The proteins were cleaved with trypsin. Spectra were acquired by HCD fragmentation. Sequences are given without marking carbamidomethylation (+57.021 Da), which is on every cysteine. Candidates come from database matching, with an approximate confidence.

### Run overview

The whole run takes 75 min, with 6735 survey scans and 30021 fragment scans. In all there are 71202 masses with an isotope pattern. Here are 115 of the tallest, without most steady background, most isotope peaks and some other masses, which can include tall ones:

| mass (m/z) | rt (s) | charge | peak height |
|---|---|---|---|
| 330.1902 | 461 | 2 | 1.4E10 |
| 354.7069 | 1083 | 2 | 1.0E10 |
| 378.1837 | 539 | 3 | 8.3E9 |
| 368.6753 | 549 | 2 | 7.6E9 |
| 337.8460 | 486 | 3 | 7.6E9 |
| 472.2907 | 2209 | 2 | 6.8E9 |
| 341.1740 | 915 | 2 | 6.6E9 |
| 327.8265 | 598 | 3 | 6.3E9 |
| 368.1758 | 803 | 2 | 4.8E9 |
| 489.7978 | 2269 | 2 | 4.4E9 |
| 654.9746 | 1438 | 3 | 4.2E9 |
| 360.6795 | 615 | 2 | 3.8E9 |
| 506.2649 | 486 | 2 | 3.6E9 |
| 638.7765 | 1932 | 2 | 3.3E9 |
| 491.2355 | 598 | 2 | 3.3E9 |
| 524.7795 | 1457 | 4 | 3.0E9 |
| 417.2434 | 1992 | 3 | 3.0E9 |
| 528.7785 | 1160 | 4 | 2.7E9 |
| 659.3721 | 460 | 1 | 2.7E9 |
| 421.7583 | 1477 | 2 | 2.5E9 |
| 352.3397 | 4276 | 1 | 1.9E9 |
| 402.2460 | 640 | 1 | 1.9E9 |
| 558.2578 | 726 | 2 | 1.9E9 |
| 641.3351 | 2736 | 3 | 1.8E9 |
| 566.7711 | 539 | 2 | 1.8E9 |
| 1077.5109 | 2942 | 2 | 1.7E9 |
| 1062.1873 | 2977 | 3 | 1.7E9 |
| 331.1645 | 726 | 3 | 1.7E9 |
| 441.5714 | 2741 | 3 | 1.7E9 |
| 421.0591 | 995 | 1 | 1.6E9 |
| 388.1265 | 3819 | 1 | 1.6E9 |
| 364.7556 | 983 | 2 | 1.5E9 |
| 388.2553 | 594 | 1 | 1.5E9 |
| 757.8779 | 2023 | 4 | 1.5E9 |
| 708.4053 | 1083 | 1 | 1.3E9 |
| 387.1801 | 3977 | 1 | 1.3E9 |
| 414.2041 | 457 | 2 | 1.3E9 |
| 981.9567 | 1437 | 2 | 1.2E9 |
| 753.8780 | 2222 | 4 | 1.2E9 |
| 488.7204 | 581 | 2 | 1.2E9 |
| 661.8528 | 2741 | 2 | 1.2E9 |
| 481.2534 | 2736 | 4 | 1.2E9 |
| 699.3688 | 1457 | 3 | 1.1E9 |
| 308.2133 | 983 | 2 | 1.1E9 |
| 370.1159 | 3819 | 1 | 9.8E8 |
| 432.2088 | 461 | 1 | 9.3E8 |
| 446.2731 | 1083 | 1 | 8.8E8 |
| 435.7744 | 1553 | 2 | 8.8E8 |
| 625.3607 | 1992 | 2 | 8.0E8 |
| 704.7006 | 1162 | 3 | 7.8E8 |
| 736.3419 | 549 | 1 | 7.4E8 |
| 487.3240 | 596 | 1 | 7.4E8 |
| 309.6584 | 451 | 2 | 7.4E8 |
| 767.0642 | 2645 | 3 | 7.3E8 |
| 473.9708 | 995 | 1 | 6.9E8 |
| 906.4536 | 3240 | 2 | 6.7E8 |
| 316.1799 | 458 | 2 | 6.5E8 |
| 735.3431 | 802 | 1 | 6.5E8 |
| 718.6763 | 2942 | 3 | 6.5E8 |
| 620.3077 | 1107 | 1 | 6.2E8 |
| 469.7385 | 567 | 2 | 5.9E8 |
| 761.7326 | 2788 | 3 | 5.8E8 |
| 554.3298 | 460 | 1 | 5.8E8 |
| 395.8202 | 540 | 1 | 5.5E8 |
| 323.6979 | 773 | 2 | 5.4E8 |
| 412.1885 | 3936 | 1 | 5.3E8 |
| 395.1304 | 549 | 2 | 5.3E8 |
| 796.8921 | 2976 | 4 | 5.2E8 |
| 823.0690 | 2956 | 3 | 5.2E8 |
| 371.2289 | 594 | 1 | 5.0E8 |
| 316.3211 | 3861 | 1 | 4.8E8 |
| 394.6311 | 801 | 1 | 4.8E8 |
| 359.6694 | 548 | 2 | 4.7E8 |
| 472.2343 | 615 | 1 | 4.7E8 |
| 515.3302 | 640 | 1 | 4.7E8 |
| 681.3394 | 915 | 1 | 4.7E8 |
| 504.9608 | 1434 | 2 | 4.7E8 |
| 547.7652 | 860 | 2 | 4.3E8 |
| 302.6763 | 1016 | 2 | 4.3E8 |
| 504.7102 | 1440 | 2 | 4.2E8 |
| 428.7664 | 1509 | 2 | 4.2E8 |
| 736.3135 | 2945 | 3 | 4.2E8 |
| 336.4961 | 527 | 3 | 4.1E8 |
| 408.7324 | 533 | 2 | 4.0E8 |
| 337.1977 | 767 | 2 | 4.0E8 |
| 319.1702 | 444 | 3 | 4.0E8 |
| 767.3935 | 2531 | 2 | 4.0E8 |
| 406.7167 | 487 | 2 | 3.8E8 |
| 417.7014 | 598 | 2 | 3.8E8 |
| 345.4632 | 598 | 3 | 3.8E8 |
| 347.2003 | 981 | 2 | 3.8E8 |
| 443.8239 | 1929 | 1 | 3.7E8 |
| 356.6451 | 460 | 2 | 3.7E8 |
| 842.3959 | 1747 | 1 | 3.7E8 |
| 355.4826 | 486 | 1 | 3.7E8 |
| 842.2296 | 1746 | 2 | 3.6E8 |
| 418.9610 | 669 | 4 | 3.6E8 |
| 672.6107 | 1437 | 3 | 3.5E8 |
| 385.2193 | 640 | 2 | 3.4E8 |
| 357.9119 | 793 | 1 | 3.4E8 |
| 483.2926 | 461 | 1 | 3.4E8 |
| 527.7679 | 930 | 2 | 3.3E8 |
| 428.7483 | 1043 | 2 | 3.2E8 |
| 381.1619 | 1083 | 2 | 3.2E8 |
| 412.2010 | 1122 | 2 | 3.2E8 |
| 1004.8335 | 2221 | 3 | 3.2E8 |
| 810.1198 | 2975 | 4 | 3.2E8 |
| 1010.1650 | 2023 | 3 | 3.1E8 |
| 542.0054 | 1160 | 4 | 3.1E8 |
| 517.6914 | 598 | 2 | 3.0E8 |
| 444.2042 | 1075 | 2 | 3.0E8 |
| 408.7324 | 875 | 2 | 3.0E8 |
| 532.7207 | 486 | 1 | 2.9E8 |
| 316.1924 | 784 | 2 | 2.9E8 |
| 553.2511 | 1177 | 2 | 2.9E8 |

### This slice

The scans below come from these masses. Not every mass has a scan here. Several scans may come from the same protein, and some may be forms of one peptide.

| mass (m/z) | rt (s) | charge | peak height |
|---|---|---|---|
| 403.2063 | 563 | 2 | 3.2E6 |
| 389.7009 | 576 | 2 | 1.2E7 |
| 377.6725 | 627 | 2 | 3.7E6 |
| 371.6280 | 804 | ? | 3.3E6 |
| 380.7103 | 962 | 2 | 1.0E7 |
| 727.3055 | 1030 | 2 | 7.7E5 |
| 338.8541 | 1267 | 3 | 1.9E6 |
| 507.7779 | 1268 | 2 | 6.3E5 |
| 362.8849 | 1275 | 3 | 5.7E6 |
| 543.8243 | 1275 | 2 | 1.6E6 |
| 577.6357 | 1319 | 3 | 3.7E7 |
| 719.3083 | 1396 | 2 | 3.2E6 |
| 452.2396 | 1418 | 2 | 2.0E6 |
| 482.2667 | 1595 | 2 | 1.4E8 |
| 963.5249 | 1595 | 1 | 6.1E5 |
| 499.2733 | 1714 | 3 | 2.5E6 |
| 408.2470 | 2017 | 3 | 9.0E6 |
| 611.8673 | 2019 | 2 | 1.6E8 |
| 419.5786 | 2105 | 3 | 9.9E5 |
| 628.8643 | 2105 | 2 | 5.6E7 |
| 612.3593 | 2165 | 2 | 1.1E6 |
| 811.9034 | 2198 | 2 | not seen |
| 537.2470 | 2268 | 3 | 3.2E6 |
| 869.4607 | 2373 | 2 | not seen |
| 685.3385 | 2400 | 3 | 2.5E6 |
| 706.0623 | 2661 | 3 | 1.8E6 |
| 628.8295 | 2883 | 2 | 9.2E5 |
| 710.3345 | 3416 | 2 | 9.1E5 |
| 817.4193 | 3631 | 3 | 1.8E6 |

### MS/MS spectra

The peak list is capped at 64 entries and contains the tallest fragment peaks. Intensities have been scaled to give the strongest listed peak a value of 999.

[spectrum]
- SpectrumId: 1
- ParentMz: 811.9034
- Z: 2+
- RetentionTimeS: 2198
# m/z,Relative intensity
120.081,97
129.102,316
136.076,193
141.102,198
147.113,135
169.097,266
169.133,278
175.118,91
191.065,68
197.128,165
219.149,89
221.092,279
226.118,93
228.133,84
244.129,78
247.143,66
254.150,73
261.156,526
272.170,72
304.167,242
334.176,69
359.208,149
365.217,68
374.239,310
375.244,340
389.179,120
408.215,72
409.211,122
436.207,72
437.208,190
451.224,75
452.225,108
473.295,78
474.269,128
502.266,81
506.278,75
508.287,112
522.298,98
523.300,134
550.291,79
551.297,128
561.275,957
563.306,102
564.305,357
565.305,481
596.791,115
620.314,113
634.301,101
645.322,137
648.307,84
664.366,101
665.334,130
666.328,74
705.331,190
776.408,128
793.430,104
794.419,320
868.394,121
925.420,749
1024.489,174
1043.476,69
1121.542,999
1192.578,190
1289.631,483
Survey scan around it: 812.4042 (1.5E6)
Rank 1: YGLPAPVGYACTTPR
Probability: 99%
Not ruled out: none found
Ions assigned:
136.076 imm. Y
141.102 int PA-CO
169.097 int PA
169.133 int PV-CO
175.118 y1
197.128 int PV
221.092 b2
254.150 int PVG
272.170 y2
334.176 b3
365.217 int PAPV
474.269 y4
502.266 b5
561.275 y10^2+
596.791 y11^2+
634.301 y5
645.322 y12^2+
705.331 y6
868.394 y7
925.420 y8
1024.489 y9
1121.542 y10
1192.578 y11
1289.631 y12

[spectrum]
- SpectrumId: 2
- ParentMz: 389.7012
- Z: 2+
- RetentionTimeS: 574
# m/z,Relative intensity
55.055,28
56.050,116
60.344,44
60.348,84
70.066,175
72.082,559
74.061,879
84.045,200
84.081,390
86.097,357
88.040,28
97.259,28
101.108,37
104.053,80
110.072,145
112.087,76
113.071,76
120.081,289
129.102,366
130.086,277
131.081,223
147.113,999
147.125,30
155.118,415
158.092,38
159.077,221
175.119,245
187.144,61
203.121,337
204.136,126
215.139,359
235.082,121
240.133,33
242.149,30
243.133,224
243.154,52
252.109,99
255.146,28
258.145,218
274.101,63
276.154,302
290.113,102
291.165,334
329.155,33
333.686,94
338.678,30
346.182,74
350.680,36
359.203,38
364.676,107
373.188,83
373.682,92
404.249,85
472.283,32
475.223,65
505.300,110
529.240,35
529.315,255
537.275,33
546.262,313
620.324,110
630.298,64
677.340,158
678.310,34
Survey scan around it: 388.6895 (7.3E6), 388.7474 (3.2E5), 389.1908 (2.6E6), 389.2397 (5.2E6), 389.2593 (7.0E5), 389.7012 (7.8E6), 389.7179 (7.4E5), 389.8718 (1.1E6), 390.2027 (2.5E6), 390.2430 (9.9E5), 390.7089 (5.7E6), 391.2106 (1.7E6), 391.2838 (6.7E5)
Rank 1: TGDTISGK
Probability: 99%
Not ruled out: none found
Ions assigned:
74.061 a1
84.081 imm. K-NH3
86.097 imm. L/I
88.040 imm. D
101.108 imm. K
129.102 y1-H2O
130.086 y1-NH3
131.081 a2
147.113 y1
159.077 b2
204.136 y2
240.133 int ISG-H2O
258.145 int ISG
274.101 b3
291.165 y3
404.249 y4
505.300 y5
620.324 y6
677.340 y7

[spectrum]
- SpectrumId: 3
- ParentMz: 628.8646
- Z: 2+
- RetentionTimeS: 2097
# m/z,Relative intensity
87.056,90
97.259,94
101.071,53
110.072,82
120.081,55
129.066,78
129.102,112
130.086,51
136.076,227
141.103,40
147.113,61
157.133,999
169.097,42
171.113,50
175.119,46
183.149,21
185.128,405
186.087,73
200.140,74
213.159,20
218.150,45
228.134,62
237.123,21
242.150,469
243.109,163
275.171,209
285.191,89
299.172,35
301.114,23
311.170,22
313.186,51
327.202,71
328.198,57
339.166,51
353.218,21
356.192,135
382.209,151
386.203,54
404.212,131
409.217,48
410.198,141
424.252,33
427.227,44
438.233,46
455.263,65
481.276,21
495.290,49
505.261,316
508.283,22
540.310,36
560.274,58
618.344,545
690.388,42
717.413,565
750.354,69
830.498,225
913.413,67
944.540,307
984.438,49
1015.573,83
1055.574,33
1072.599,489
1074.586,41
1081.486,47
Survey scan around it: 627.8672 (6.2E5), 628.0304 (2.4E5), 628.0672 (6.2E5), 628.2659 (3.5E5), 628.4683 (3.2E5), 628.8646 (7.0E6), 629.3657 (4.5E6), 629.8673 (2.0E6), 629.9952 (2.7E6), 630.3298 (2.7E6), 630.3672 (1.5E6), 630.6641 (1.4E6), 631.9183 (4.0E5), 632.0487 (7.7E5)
Rank 1: ALGANLVLTEGAK
Probability: 99%
Not ruled out: none found
Ions assigned:
87.056 imm. N
101.071 int GA-CO
129.066 int GA
129.102 y1-H2O
130.086 y1-NH3
147.113 y1
157.133 a2
171.113 int LG
185.128 b2
186.087 int AN
200.140 y2-H2O
213.159 int LV
218.150 y2
228.134 int NL
242.150 b3
243.109 int GAN
275.171 y3
285.191 a4
299.172 int ANL
313.186 b4
327.202 int NLV
356.192 int LGAN
386.203 y4-H2O
404.212 y4
409.217 b5-H2O
427.227 b5
505.261 y5
540.310 b6
618.344 y6
717.413 y7
830.498 y8
944.540 y9
1015.573 y10
1055.574 y11-NH3
1072.599 y11

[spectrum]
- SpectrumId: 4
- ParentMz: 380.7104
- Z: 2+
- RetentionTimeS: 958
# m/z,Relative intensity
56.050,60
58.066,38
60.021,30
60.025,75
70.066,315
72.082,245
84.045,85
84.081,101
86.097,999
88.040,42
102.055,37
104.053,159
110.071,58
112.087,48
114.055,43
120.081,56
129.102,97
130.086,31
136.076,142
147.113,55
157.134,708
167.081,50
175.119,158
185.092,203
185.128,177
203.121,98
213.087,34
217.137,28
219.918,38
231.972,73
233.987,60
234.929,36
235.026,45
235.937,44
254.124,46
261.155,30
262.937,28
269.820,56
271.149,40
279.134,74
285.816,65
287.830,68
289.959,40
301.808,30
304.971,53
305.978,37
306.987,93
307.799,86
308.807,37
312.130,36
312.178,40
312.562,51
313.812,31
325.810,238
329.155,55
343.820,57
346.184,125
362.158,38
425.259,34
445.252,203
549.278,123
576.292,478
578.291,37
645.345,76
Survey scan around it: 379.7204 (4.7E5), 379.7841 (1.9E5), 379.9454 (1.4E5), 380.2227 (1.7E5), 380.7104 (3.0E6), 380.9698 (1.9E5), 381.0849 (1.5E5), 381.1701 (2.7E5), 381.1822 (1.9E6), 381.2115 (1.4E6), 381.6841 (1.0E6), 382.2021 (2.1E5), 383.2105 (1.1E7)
Rank 1: AIMVNGR
Probability: 90%
Not ruled out: none found
Ions assigned:
72.082 imm. V
86.097 imm. L/I
104.053 imm. M
112.087 imm. R-NH3
157.134 a2
175.119 y1
185.128 b2
329.155 y3-NH3
346.184 y3
445.252 y4
576.292 y5

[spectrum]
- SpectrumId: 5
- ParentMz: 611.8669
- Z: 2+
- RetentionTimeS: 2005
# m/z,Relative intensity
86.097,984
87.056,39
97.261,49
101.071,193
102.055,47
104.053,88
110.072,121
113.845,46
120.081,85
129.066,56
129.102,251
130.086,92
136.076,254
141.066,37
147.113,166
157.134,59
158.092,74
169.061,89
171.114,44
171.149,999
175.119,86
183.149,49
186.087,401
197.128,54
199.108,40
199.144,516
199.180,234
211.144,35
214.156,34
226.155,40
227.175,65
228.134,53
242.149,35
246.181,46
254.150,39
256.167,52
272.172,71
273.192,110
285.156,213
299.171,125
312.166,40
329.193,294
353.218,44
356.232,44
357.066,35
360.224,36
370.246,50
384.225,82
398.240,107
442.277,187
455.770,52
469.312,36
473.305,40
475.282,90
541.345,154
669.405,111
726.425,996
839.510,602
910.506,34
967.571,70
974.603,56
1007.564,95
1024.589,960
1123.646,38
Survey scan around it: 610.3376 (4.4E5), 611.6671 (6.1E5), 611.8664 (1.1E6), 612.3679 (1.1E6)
Rank 1: VVGQLGQVLGPR
Probability: 99%
Not ruled out: none found
Ions assigned:
86.097 imm. L/I
101.071 imm. Q
158.092 y1-NH3
171.114 int LG
171.149 a2
175.119 y1
186.087 int GQ
199.144 b2
214.156 int QL-CO
228.134 int QV
242.149 int QL
256.167 b3
272.172 y2
285.156 int VGQ
299.171 int GQL
312.166 y3-NH3
329.193 y3
356.232 a4
384.225 b4
398.240 int VGQL
442.277 y4
541.345 y5
669.405 y6
726.425 y7
839.510 y8
967.571 y9
1007.564 y10-NH3
1024.589 y10

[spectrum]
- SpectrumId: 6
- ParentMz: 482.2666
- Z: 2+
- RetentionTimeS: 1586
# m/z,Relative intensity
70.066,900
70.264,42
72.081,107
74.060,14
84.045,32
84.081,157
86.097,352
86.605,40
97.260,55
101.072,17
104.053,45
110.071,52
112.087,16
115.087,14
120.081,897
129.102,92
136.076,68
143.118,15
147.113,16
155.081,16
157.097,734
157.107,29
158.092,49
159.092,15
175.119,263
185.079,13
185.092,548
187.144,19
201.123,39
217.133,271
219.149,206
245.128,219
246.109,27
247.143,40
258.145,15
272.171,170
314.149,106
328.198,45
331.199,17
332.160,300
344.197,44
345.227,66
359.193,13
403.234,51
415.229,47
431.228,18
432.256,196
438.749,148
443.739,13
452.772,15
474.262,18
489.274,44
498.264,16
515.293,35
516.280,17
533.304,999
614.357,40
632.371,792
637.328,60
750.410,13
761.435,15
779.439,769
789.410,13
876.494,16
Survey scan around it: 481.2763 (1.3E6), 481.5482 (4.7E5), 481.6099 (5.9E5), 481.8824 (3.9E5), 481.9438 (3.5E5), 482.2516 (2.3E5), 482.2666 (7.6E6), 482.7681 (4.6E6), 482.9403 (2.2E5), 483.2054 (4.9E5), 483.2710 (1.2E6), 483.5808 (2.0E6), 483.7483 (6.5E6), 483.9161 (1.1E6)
Rank 1: SPFVTSGIR
Probability: 99%
Not ruled out: none found
Ions assigned:
70.066 imm. P
72.081 imm. V
74.060 imm. T
86.097 imm. L/I
112.087 imm. R-NH3
120.081 imm. F
157.097 a2
157.107 y1-H2O
158.092 y1-NH3
175.119 y1
185.092 b2
201.123 int VT
217.133 int PF-CO
219.149 int FV-CO
245.128 int PF
246.109 int TSG
247.143 int FV
258.145 int SGI
314.149 b3-H2O
328.198 y3-NH3
332.160 b3
344.197 int PFV
345.227 y3
359.193 int TSGI
403.234 a4
415.229 y4-NH3
431.228 b4
432.256 y4
438.749 y8^2+
515.293 y5-H2O
516.280 y5-NH3
533.304 y5
614.357 y6-H2O
632.371 y6
761.435 y7-H2O
779.439 y7
789.410 b8
876.494 y8

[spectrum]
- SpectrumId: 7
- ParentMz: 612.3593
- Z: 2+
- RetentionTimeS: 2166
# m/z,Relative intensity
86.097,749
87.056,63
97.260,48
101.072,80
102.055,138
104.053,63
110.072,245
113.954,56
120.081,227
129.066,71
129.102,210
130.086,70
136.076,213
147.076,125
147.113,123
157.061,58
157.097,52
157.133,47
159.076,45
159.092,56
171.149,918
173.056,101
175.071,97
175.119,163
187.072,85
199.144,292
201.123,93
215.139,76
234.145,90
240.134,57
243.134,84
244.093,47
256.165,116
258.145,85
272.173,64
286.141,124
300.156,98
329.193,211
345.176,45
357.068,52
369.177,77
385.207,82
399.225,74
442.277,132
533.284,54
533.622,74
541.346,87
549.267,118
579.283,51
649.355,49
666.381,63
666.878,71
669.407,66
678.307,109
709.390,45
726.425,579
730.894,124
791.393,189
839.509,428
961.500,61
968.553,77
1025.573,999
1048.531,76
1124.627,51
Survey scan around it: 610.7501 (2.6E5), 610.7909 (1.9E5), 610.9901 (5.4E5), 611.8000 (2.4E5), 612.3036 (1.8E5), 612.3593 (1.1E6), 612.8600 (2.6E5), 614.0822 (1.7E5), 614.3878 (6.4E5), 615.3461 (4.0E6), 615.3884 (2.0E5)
Against scan 5, this peptide measures about 0.98 Da heavier. Shared peaks include scan 5's y1, y2, y3, y4, y5, y6, y7 and y8. Moved by the same mass: scan 5's b4 to 385.207, y9 to 968.553, y10 to 1025.573.
Rank 1: VVGQ[+0.9840]LGQVLGPR
Probability: 99%
Not ruled out: none found
Ions assigned:
86.097 imm. L/I
101.072 imm. Q
129.102 int VG-CO
157.097 int VG
159.076 int GQ[+0.9840]-CO
171.149 a2
175.119 y1
187.072 int GQ[+0.9840]
199.144 b2
215.139 int Q[+0.9840]L-CO
243.134 int Q[+0.9840]L
256.165 b3
272.173 y2
286.141 int VGQ[+0.9840]
300.156 int GQ[+0.9840]L
329.193 y3
385.207 b4
399.225 int VGQ[+0.9840]L
442.277 y4
541.346 y5
669.407 y6
726.425 y7
839.509 y8
968.553 y9
1025.573 y10

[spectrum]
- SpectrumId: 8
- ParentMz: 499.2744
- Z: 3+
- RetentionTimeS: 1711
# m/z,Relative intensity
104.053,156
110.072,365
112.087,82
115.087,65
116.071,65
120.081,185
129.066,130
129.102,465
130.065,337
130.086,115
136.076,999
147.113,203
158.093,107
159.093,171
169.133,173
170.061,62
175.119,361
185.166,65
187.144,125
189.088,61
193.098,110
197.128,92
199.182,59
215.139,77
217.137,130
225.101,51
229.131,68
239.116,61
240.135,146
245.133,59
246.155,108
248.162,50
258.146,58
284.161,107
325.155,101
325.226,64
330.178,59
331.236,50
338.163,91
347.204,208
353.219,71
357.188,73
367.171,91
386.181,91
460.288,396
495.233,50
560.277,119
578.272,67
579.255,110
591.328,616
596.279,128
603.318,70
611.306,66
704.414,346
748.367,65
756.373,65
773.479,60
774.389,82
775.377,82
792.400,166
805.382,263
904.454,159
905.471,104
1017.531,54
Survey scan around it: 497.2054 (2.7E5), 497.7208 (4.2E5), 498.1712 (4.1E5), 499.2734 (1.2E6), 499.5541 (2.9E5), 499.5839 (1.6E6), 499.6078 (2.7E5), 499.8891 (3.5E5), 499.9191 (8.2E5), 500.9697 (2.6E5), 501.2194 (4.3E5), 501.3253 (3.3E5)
Rank 1: QTHQTPVIMLTAR
Probability: 99%
Not ruled out: none found
Ions assigned:
104.053 imm. M
110.072 imm. H
112.087 imm. R-NH3
158.093 y1-NH3
169.133 int PV-CO
175.119 y1
187.144 int LT-CO
197.128 int PV
215.139 int LT
217.137 int IM-CO
229.131 y2-NH3
239.116 b4-H2O^2+
245.133 int IM
246.155 y2
330.178 y3-NH3
338.163 b6-H2O^2+
347.204 y3
367.171 b3
460.288 y4
495.233 b4
578.272 b5-H2O
579.255 b5-NH3
591.328 y5
596.279 b5
704.414 y6
774.389 b7-H2O
775.377 b7-NH3
792.400 b7

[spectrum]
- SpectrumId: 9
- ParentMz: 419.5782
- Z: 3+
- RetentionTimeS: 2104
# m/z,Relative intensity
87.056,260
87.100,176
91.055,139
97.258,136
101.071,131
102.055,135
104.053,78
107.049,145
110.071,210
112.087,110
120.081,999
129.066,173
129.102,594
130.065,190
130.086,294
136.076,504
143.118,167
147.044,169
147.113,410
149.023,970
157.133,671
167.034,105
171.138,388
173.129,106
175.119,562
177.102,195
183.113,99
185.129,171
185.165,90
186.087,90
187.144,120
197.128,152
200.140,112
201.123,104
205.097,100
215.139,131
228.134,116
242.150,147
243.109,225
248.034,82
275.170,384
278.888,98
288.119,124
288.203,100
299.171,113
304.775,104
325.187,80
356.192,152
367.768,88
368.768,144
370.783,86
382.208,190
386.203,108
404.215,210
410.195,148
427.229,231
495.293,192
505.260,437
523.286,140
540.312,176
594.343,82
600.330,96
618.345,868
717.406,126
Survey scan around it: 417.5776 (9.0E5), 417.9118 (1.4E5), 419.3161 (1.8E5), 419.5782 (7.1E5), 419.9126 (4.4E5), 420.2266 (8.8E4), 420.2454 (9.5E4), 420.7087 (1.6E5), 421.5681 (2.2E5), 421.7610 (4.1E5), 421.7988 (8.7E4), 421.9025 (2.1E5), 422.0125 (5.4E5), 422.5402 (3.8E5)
Same neutral mass as scan 3, in a different charge state and at about the same time. Shared peaks include scan 3's b5, b6, y1, y3, y4, y5, y6 and y7.
Rank 1: ALGANLVLTEGAK
Probability: 99%
Not ruled out: none found
Ions assigned:
87.056 imm. N
102.055 imm. E
129.102 y1-H2O
130.086 y1-NH3
147.113 y1
157.133 a2
185.129 b2
200.140 y2-H2O
201.123 y2-NH3
242.150 b3
243.109 int GAN
275.170 y3
288.119 int TEG
299.171 int ANL
356.192 int LGAN
386.203 y4-H2O
404.215 y4
427.229 b5
505.260 y5
523.286 b6-NH3
540.312 b6
600.330 y6-H2O
618.345 y6
717.406 y7

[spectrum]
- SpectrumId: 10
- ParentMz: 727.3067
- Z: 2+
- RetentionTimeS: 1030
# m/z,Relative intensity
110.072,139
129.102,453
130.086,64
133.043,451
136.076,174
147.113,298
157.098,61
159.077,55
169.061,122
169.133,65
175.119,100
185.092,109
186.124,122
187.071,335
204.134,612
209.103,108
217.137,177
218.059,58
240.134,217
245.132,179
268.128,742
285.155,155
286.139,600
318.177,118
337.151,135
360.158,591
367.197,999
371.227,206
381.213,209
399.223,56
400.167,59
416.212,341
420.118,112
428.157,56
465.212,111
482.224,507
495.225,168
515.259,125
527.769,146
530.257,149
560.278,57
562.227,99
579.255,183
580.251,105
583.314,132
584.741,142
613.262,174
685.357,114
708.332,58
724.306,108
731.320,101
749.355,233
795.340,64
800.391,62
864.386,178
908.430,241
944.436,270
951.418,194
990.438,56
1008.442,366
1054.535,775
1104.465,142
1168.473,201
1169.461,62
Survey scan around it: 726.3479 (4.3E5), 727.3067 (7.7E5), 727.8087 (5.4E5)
Rank 1: EGVCGSDGLNM[+15.9949]NGK
Probability: 99%
Not ruled out: none found
Ions assigned:
129.102 y1-H2O
130.086 y1-NH3
133.043 imm. C(cam)
147.113 y1
159.077 a2
169.061 b2-H2O
186.124 y2-H2O
187.071 b2
204.134 y2
268.128 b3-H2O
285.155 int GLN
286.139 b3
318.177 y3
420.118 int CGSD
428.157 b4-H2O
465.212 y4
515.259 y5-CH4SO
562.227 y5-NH3
579.255 y5
584.741 y11^2+
685.357 y7-CH4SO
749.355 y7
800.391 y8-CH4SO
864.386 y8
944.436 y10-CH4SO
951.418 y9
990.438 y10-H2O
1008.442 y10
1168.473 y11

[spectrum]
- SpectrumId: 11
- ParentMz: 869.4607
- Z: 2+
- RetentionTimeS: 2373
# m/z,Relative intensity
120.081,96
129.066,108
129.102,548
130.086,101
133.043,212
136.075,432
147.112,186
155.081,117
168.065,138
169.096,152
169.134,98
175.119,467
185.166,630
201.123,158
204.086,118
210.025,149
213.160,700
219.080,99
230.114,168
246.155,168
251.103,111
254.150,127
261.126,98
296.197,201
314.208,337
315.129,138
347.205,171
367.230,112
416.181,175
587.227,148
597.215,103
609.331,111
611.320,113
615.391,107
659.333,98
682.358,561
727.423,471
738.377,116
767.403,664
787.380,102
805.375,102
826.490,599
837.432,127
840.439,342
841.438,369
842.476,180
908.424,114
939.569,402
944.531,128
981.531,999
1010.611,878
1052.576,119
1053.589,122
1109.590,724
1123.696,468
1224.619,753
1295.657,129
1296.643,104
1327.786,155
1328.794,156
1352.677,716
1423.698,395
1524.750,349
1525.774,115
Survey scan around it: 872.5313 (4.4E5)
Rank 1: SYCGFIAIVGRPNVGK
Probability: 99%
Not ruled out: none found
Ions assigned:
120.081 imm. F
129.102 y1-H2O
130.086 y1-NH3
133.043 imm. C(cam)
136.075 imm. Y
147.112 y1
251.103 b2
597.215 b5-H2O
727.423 y7
826.490 y8
939.569 y9
1010.611 y10
1123.696 y11
1224.619 b11
1327.786 y13
1328.794 y13 13C

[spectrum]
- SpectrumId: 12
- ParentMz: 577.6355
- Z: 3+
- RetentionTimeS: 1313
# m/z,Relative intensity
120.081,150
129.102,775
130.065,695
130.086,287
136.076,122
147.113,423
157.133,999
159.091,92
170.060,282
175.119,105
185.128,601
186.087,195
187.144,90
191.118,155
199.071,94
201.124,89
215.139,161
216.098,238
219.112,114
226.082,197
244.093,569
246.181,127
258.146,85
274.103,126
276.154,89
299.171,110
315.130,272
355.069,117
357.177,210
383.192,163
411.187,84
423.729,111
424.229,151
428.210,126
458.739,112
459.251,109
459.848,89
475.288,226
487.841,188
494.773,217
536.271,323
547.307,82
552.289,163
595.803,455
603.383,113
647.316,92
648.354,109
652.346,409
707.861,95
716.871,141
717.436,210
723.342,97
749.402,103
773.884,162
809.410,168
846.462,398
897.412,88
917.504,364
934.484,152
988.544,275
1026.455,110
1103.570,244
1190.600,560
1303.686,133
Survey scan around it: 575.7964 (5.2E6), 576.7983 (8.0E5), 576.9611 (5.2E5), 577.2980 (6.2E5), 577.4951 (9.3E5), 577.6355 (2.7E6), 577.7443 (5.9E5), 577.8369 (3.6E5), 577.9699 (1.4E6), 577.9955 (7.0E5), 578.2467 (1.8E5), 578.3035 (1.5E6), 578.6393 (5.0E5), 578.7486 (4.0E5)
Rank 1: LANELTDAADNKGTAVK
Probability: 99%
Not ruled out: none found
Ions assigned:
129.102 y1-H2O
130.086 y1-NH3
147.113 y1
157.133 a2
185.128 b2
186.087 int AN
187.144 int LT-CO
201.124 y4-NH3^2+
215.139 int LT
216.098 int NE-CO
226.082 int NE-H2O
244.093 int NE
246.181 y2
299.171 b3
315.130 int ANE
357.177 int NEL
411.187 b4-NH3
428.210 b4
475.288 y5
536.271 y11-H2O^2+
595.803 y12^2+
603.383 y6
652.346 y13^2+
707.861 y14-H2O^2+
716.871 y14^2+
773.884 y15^2+
809.410 y16^2+
1190.600 y12
1303.686 y13

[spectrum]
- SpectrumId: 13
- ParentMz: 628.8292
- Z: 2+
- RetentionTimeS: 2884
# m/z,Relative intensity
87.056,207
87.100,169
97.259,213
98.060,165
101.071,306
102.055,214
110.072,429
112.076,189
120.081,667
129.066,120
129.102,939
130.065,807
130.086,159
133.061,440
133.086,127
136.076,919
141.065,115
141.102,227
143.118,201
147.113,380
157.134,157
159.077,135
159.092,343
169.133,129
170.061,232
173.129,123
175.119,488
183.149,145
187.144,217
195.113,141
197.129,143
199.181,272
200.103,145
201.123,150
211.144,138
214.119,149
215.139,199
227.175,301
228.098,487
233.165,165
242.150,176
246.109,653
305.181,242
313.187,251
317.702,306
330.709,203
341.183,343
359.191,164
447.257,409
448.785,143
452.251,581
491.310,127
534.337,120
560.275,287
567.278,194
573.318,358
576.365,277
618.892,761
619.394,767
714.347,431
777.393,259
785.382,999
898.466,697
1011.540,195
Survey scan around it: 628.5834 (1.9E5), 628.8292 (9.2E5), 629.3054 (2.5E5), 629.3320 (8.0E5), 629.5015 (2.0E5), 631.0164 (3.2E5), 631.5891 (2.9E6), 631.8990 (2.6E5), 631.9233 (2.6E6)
Rank 1: SGTLLAFDFGTK
Probability: 99%
Not ruled out: none found
Ions assigned:
120.081 imm. F
129.102 y1-H2O
130.086 y1-NH3
147.113 y1
228.098 b3-H2O
246.109 b3
305.181 y3
341.183 b4-H2O
359.191 b4
452.251 y4
567.278 y5
714.347 y6
785.382 y7
898.466 y8
1011.540 y9

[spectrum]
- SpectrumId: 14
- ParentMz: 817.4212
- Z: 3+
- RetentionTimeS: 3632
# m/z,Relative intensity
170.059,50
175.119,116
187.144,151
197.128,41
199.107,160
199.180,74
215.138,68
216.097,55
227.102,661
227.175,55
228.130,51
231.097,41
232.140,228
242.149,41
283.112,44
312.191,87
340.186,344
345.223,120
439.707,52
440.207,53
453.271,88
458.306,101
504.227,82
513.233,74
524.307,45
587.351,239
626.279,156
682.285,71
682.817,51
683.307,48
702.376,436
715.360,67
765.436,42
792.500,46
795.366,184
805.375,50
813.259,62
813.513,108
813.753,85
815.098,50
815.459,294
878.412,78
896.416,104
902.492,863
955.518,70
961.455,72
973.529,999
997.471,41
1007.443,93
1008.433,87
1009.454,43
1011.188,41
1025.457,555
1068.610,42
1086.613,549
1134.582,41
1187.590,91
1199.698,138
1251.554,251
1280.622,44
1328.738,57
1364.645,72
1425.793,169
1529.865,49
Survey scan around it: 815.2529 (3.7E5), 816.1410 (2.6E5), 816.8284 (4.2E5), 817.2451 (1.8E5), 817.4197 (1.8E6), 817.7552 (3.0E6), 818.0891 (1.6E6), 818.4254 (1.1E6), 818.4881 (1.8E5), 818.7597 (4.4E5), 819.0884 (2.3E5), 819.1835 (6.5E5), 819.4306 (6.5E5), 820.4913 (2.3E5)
Rank 1: M[+31.9898]FKENITEPEILASLDELIGR
Probability: 75%
Not ruled out: none found
Ions assigned:
175.119 y1
187.144 int IT-CO
197.128 int IT-H2O
199.107 int EP-CO
199.180 int IL-CO
215.138 int IT
227.102 int EP
227.175 int IL
231.097 int TE
232.140 y2
283.112 a2
340.186 int PEI
345.223 y3
439.707 b7-H2O^2+
440.207 b7-H2O^2+ 13C
453.271 int PEIL
458.306 y4
504.227 b8-H2O^2+
513.233 b8^2+
524.307 int PEILA
587.351 y5
626.279 b10^2+
682.285 b5
682.817 b11^2+
702.376 y6
795.366 b6
815.459 y7
878.412 b7-H2O
896.416 b7
902.492 y8
955.518 y9-H2O
973.529 y9
1007.443 b8-H2O
1008.433 b8-NH3
1025.457 b8
1068.610 y10-H2O
1086.613 y10
1199.698 y11
1251.554 b10
1328.738 y12
1364.645 b11
1425.793 y13

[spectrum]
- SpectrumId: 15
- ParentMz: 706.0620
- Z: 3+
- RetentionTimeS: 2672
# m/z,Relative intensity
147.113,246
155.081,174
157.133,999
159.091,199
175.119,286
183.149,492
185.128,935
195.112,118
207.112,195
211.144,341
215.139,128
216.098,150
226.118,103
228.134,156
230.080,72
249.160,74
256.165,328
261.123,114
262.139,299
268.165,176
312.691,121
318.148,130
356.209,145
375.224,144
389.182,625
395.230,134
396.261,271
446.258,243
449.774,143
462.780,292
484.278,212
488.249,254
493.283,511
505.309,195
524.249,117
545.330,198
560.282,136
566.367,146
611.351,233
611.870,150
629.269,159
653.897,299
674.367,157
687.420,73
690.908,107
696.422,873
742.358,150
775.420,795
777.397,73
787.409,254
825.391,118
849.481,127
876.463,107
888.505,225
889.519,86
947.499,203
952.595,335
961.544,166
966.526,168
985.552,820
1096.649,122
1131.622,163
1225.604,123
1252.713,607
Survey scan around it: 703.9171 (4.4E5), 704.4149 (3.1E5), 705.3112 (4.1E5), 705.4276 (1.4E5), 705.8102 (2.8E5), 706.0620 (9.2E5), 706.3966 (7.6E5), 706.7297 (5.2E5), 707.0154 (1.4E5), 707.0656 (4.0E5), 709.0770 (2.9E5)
Rank 1: no peptide assigned

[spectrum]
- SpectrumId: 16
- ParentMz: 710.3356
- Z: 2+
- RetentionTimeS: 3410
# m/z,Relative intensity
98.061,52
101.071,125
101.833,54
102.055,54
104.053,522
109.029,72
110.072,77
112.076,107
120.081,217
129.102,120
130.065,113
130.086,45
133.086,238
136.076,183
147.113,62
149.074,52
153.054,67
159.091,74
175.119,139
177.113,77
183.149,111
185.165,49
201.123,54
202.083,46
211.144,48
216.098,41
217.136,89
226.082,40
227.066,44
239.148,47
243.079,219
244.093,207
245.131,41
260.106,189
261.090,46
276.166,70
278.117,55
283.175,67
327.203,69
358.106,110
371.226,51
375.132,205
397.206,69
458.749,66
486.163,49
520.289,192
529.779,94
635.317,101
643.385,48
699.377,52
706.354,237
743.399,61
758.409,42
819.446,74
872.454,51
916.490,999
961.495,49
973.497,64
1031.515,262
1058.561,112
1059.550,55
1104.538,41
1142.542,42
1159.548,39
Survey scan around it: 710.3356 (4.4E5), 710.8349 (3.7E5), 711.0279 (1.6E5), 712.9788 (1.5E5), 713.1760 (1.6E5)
Rank 1: [+42.0106]-SMQDPIADMLTR
Probability: 99%
Not ruled out: none found
Ions assigned:
101.071 imm. Q
102.055 a1
104.053 imm. M
175.119 y1
183.149 int PI-CO
211.144 int PI
216.098 int QD-CO
217.136 int ML-CO
243.079 b2-H2O
244.093 int QD
245.131 int ML
260.106 int MQ
261.090 b2
276.166 y2
375.132 int MQD
397.206 int DPIA
458.749 y8^2+
486.163 b4-H2O
520.289 y4
635.317 y5
706.354 y6
916.490 y8
1031.515 y9
1142.542 y10-NH3

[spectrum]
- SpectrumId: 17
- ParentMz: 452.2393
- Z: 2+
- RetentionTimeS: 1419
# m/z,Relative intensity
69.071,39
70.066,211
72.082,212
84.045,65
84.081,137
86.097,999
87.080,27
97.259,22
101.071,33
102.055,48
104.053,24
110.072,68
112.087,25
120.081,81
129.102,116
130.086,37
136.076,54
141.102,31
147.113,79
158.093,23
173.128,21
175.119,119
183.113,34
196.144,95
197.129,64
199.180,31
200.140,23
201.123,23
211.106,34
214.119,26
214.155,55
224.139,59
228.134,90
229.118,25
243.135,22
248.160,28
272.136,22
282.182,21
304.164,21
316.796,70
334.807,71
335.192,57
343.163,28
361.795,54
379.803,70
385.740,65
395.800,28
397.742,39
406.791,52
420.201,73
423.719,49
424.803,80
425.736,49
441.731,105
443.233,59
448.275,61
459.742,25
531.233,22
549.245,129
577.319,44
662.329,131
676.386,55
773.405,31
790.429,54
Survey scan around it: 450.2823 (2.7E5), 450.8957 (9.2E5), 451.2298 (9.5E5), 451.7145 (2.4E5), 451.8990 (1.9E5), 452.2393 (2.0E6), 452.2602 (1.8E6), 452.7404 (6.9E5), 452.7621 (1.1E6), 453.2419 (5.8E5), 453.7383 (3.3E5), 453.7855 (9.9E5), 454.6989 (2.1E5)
Rank 1: QLIEMNR
Probability: 98%
Not ruled out: none found
Ions assigned:
84.045 imm. E-H2O
86.097 imm. L/I
101.071 a1
102.055 imm. E
104.053 imm. M
112.087 imm. R-NH3
158.093 y1-NH3
175.119 y1
214.155 a2
224.139 b2-H2O
272.136 y2-NH3
420.201 y3
443.233 p-H2O^2+
531.233 y4-H2O
549.245 y4
662.329 y5

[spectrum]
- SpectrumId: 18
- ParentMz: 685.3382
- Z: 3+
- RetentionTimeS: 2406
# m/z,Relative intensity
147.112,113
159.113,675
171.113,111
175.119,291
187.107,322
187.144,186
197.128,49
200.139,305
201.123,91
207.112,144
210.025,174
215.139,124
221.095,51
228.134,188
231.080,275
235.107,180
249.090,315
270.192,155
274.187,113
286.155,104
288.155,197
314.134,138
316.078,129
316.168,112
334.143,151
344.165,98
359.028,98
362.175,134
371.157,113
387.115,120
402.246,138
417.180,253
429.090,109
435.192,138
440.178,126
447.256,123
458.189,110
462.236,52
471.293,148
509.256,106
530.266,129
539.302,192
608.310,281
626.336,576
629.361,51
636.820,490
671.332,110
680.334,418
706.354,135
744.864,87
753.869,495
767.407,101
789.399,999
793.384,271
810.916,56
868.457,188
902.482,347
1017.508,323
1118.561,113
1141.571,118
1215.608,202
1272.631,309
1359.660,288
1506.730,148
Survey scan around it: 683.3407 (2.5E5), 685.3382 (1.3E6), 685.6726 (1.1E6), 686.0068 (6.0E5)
Rank 1: SVM[+15.9949]TLFSGPTDIYSHQVR
Probability: 99%
Not ruled out: none found
Ions assigned:
159.113 a2
175.119 y1
187.107 b2
187.144 int TL-CO
197.128 int TL-H2O
200.139 int QV-CO
207.112 int FS-CO
215.139 int TL
221.095 int M[+15.9949]T-CO
228.134 int QV
231.080 int M[+15.9949]T-H2O
235.107 int FS
249.090 int M[+15.9949]T
274.187 y2
314.134 int PTD
334.143 b3
344.165 int M[+15.9949]TL-H2O
362.175 int M[+15.9949]TL
371.157 int GPTD
402.246 y3
417.180 b4-H2O
435.192 b4
509.256 y8^2+
530.266 b5-H2O
539.302 y4
608.310 y10^2+
626.336 y5
636.820 y11^2+
671.332 y12-H2O^2+
680.334 y12^2+
744.864 y13-H2O^2+
753.869 y13^2+
789.399 y6
902.482 y7
1017.508 y8
1118.561 y9
1215.608 y10
1272.631 y11
1359.660 y12
1506.730 y13

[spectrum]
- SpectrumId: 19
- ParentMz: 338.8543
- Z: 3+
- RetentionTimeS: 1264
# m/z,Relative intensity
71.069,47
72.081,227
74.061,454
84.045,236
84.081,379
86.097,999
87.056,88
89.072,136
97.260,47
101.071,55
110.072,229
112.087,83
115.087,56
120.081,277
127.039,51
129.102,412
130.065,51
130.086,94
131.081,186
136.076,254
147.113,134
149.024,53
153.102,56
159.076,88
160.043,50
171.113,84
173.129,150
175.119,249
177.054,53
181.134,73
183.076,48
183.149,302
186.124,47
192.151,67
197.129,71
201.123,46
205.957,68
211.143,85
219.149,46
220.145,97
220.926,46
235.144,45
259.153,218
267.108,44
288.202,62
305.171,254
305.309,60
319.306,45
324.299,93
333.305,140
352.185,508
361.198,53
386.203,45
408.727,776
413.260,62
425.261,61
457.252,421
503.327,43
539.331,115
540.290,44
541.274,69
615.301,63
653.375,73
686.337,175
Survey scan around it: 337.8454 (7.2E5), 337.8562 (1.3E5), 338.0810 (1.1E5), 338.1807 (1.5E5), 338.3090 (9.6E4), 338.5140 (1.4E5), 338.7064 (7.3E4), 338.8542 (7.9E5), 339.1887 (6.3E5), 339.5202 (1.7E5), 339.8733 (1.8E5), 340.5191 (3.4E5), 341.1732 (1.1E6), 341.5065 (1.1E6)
Rank 1: TPIADRWR
Probability: 99%
Not ruled out: none found
Ions assigned:
74.061 a1
86.097 imm. L/I
112.087 imm. R-NH3
171.113 a2
175.119 y1
183.149 int PI-CO
211.143 int PI
259.153 y3^2+
305.171 y7^3+
352.185 y5^2+
361.198 y2
408.727 y6^2+
457.252 y7^2+
615.301 y4-NH3
686.337 y5-NH3

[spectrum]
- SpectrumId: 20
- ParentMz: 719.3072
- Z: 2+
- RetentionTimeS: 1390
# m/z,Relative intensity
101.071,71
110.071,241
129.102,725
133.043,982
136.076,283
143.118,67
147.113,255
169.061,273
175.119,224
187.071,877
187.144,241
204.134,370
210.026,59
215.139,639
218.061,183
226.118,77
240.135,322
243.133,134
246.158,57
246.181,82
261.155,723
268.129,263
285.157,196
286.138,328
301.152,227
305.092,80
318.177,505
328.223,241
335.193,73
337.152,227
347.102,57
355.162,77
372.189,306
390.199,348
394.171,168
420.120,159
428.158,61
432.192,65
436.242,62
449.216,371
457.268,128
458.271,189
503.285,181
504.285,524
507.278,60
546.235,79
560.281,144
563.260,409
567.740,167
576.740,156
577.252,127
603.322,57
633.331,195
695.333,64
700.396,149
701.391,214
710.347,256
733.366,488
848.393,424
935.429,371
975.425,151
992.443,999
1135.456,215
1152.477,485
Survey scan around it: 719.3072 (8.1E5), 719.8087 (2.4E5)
Relative to scan 10, the neutral mass is about 16.00 Da lighter. The peaks in common include that scan's b2, b3, y1, y2 and y3. Shifted by that mass: scan 10's y4 to 449.216, y5 to 563.260, y7 to 733.366, y8 to 848.393, y9 to 935.429.
Rank 1: EGVCGSDGLNMNGK
Probability: 99%
Not ruled out: none found
Ions assigned:
129.102 y1-H2O
133.043 imm. C(cam)
147.113 y1
169.061 b2-H2O
187.071 b2
204.134 y2
218.061 int CG
268.129 b3-H2O
285.157 int GLN
286.138 b3
301.152 y3-NH3
305.092 int CGS
318.177 y3
420.120 int CGSD
428.158 b4-H2O
432.192 y4-NH3
449.216 y4
546.235 y5-NH3
563.260 y5
567.740 y11-H2O^2+
576.740 y11^2+
733.366 y7
848.393 y8
935.429 y9
975.425 y10-NH3
992.443 y10
1135.456 y11-NH3
1152.477 y11

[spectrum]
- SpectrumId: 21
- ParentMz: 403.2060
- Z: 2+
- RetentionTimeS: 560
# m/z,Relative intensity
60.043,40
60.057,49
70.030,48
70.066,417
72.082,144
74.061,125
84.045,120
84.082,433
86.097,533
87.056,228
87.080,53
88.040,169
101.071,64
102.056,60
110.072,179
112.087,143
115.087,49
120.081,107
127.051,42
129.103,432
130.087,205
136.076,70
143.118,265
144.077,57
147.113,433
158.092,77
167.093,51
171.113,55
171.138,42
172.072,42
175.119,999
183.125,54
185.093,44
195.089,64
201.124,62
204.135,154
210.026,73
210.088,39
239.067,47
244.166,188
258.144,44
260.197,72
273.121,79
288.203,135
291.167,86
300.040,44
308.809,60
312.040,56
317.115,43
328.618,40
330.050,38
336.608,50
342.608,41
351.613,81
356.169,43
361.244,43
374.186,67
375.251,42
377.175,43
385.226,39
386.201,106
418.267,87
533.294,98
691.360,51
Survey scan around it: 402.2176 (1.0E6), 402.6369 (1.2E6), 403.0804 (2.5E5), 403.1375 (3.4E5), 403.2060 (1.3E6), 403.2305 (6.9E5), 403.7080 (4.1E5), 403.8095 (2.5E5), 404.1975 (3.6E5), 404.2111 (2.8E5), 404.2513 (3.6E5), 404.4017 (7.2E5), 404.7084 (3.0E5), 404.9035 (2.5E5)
Rank 1: NGTDGTIK
Probability: 99%
Not ruled out: none found
Ions assigned:
74.061 imm. T
84.082 imm. K-NH3
86.097 imm. L/I
87.056 a1
88.040 imm. D
129.103 y1-H2O
130.087 y1-NH3
144.077 a2
147.113 y1
172.072 b2
201.124 y4-NH3^2+
258.144 y5-H2O^2+
260.197 y2
273.121 b3
361.244 y3
418.267 y4
533.294 y5
691.360 y7

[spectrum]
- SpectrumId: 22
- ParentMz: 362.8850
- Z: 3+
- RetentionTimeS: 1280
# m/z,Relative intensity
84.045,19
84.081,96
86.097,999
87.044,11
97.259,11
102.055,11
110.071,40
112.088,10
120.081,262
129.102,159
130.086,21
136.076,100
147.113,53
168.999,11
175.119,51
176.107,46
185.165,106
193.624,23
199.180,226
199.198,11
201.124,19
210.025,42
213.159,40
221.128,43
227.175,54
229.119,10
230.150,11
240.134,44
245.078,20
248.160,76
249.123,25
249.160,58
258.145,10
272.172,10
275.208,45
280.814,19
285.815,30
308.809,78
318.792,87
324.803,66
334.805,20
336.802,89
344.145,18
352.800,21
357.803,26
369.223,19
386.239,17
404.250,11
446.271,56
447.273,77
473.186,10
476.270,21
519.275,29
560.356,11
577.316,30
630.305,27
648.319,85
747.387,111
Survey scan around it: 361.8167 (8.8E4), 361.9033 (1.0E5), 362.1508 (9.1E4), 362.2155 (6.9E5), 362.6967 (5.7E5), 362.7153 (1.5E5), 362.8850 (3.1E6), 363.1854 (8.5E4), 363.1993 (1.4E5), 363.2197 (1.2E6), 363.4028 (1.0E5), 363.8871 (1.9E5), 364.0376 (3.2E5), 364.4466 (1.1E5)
Rank 1: ILIVEDEKK
Probability: 99%
Not ruled out: none found
Ions assigned:
84.045 imm. E-H2O
84.081 imm. K-NH3
86.097 imm. L/I
102.055 imm. E
129.102 y1-H2O
130.086 y1-NH3
147.113 y1
185.165 int IV-CO
193.624 y3-H2O^2+
199.180 a2
201.124 int VE-CO
213.159 int IV
227.175 b2
229.119 int VE
230.150 int EK-CO
240.134 int EK-H2O
245.078 int ED
258.145 int EK
275.208 y2
344.145 int VED
386.239 y3-H2O
404.250 y3
473.186 int VEDE
519.275 y4
630.305 y5-H2O
648.319 y5
747.387 y6

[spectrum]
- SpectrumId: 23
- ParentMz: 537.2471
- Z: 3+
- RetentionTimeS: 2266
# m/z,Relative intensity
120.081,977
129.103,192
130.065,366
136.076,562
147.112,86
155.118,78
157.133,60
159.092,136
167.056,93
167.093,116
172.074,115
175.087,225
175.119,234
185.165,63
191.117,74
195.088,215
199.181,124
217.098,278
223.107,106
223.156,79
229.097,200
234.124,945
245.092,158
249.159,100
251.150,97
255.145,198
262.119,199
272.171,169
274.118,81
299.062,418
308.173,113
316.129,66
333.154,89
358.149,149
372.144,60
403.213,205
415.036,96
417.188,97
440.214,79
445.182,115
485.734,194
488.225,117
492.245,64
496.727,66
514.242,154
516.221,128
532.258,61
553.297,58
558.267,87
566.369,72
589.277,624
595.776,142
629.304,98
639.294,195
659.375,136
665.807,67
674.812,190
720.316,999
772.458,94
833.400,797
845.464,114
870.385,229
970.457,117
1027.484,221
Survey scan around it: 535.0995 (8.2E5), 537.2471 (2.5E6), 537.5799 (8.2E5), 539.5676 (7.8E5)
Rank 1: no reliable match

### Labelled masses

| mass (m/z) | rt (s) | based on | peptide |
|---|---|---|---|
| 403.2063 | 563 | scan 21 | NGTDGTIK |
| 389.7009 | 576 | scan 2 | TGDTISGK |
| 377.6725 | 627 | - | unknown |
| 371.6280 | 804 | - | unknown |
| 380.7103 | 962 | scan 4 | AIMVNGR |
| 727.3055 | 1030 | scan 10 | EGVCGSDGLNM[+15.9949]NGK |
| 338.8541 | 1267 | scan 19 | TPIADRWR |
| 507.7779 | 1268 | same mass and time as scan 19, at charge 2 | TPIADRWR |
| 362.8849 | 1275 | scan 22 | ILIVEDEKK |
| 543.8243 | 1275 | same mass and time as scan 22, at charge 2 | ILIVEDEKK |
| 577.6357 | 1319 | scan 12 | LANELTDAADNKGTAVK |
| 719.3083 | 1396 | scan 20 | EGVCGSDGLNMNGK |
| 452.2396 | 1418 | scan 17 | QLIEMNR |
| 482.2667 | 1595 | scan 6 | SPFVTSGIR |
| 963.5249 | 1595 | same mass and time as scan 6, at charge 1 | SPFVTSGIR |
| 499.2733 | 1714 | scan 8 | QTHQTPVIMLTAR |
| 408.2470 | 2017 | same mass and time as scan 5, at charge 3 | VVGQLGQVLGPR |
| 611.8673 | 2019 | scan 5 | VVGQLGQVLGPR |
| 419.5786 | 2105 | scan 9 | ALGANLVLTEGAK |
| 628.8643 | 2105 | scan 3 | ALGANLVLTEGAK |
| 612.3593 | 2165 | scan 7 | VVGQ[+0.9840]LGQVLGPR |
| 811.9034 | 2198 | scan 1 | YGLPAPVGYACTTPR |
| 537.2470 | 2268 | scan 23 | unknown |
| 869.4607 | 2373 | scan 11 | SYCGFIAIVGRPNVGK |
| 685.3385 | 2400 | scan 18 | SVM[+15.9949]TLFSGPTDIYSHQVR |
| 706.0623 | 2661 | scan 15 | unknown |
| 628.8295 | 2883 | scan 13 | SGTLLAFDFGTK |
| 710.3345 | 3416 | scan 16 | [+42.0106]-SMQDPIADMLTR |
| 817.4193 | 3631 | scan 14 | M[+31.9898]FKENITEPEILASLDELIGR (uncertain) |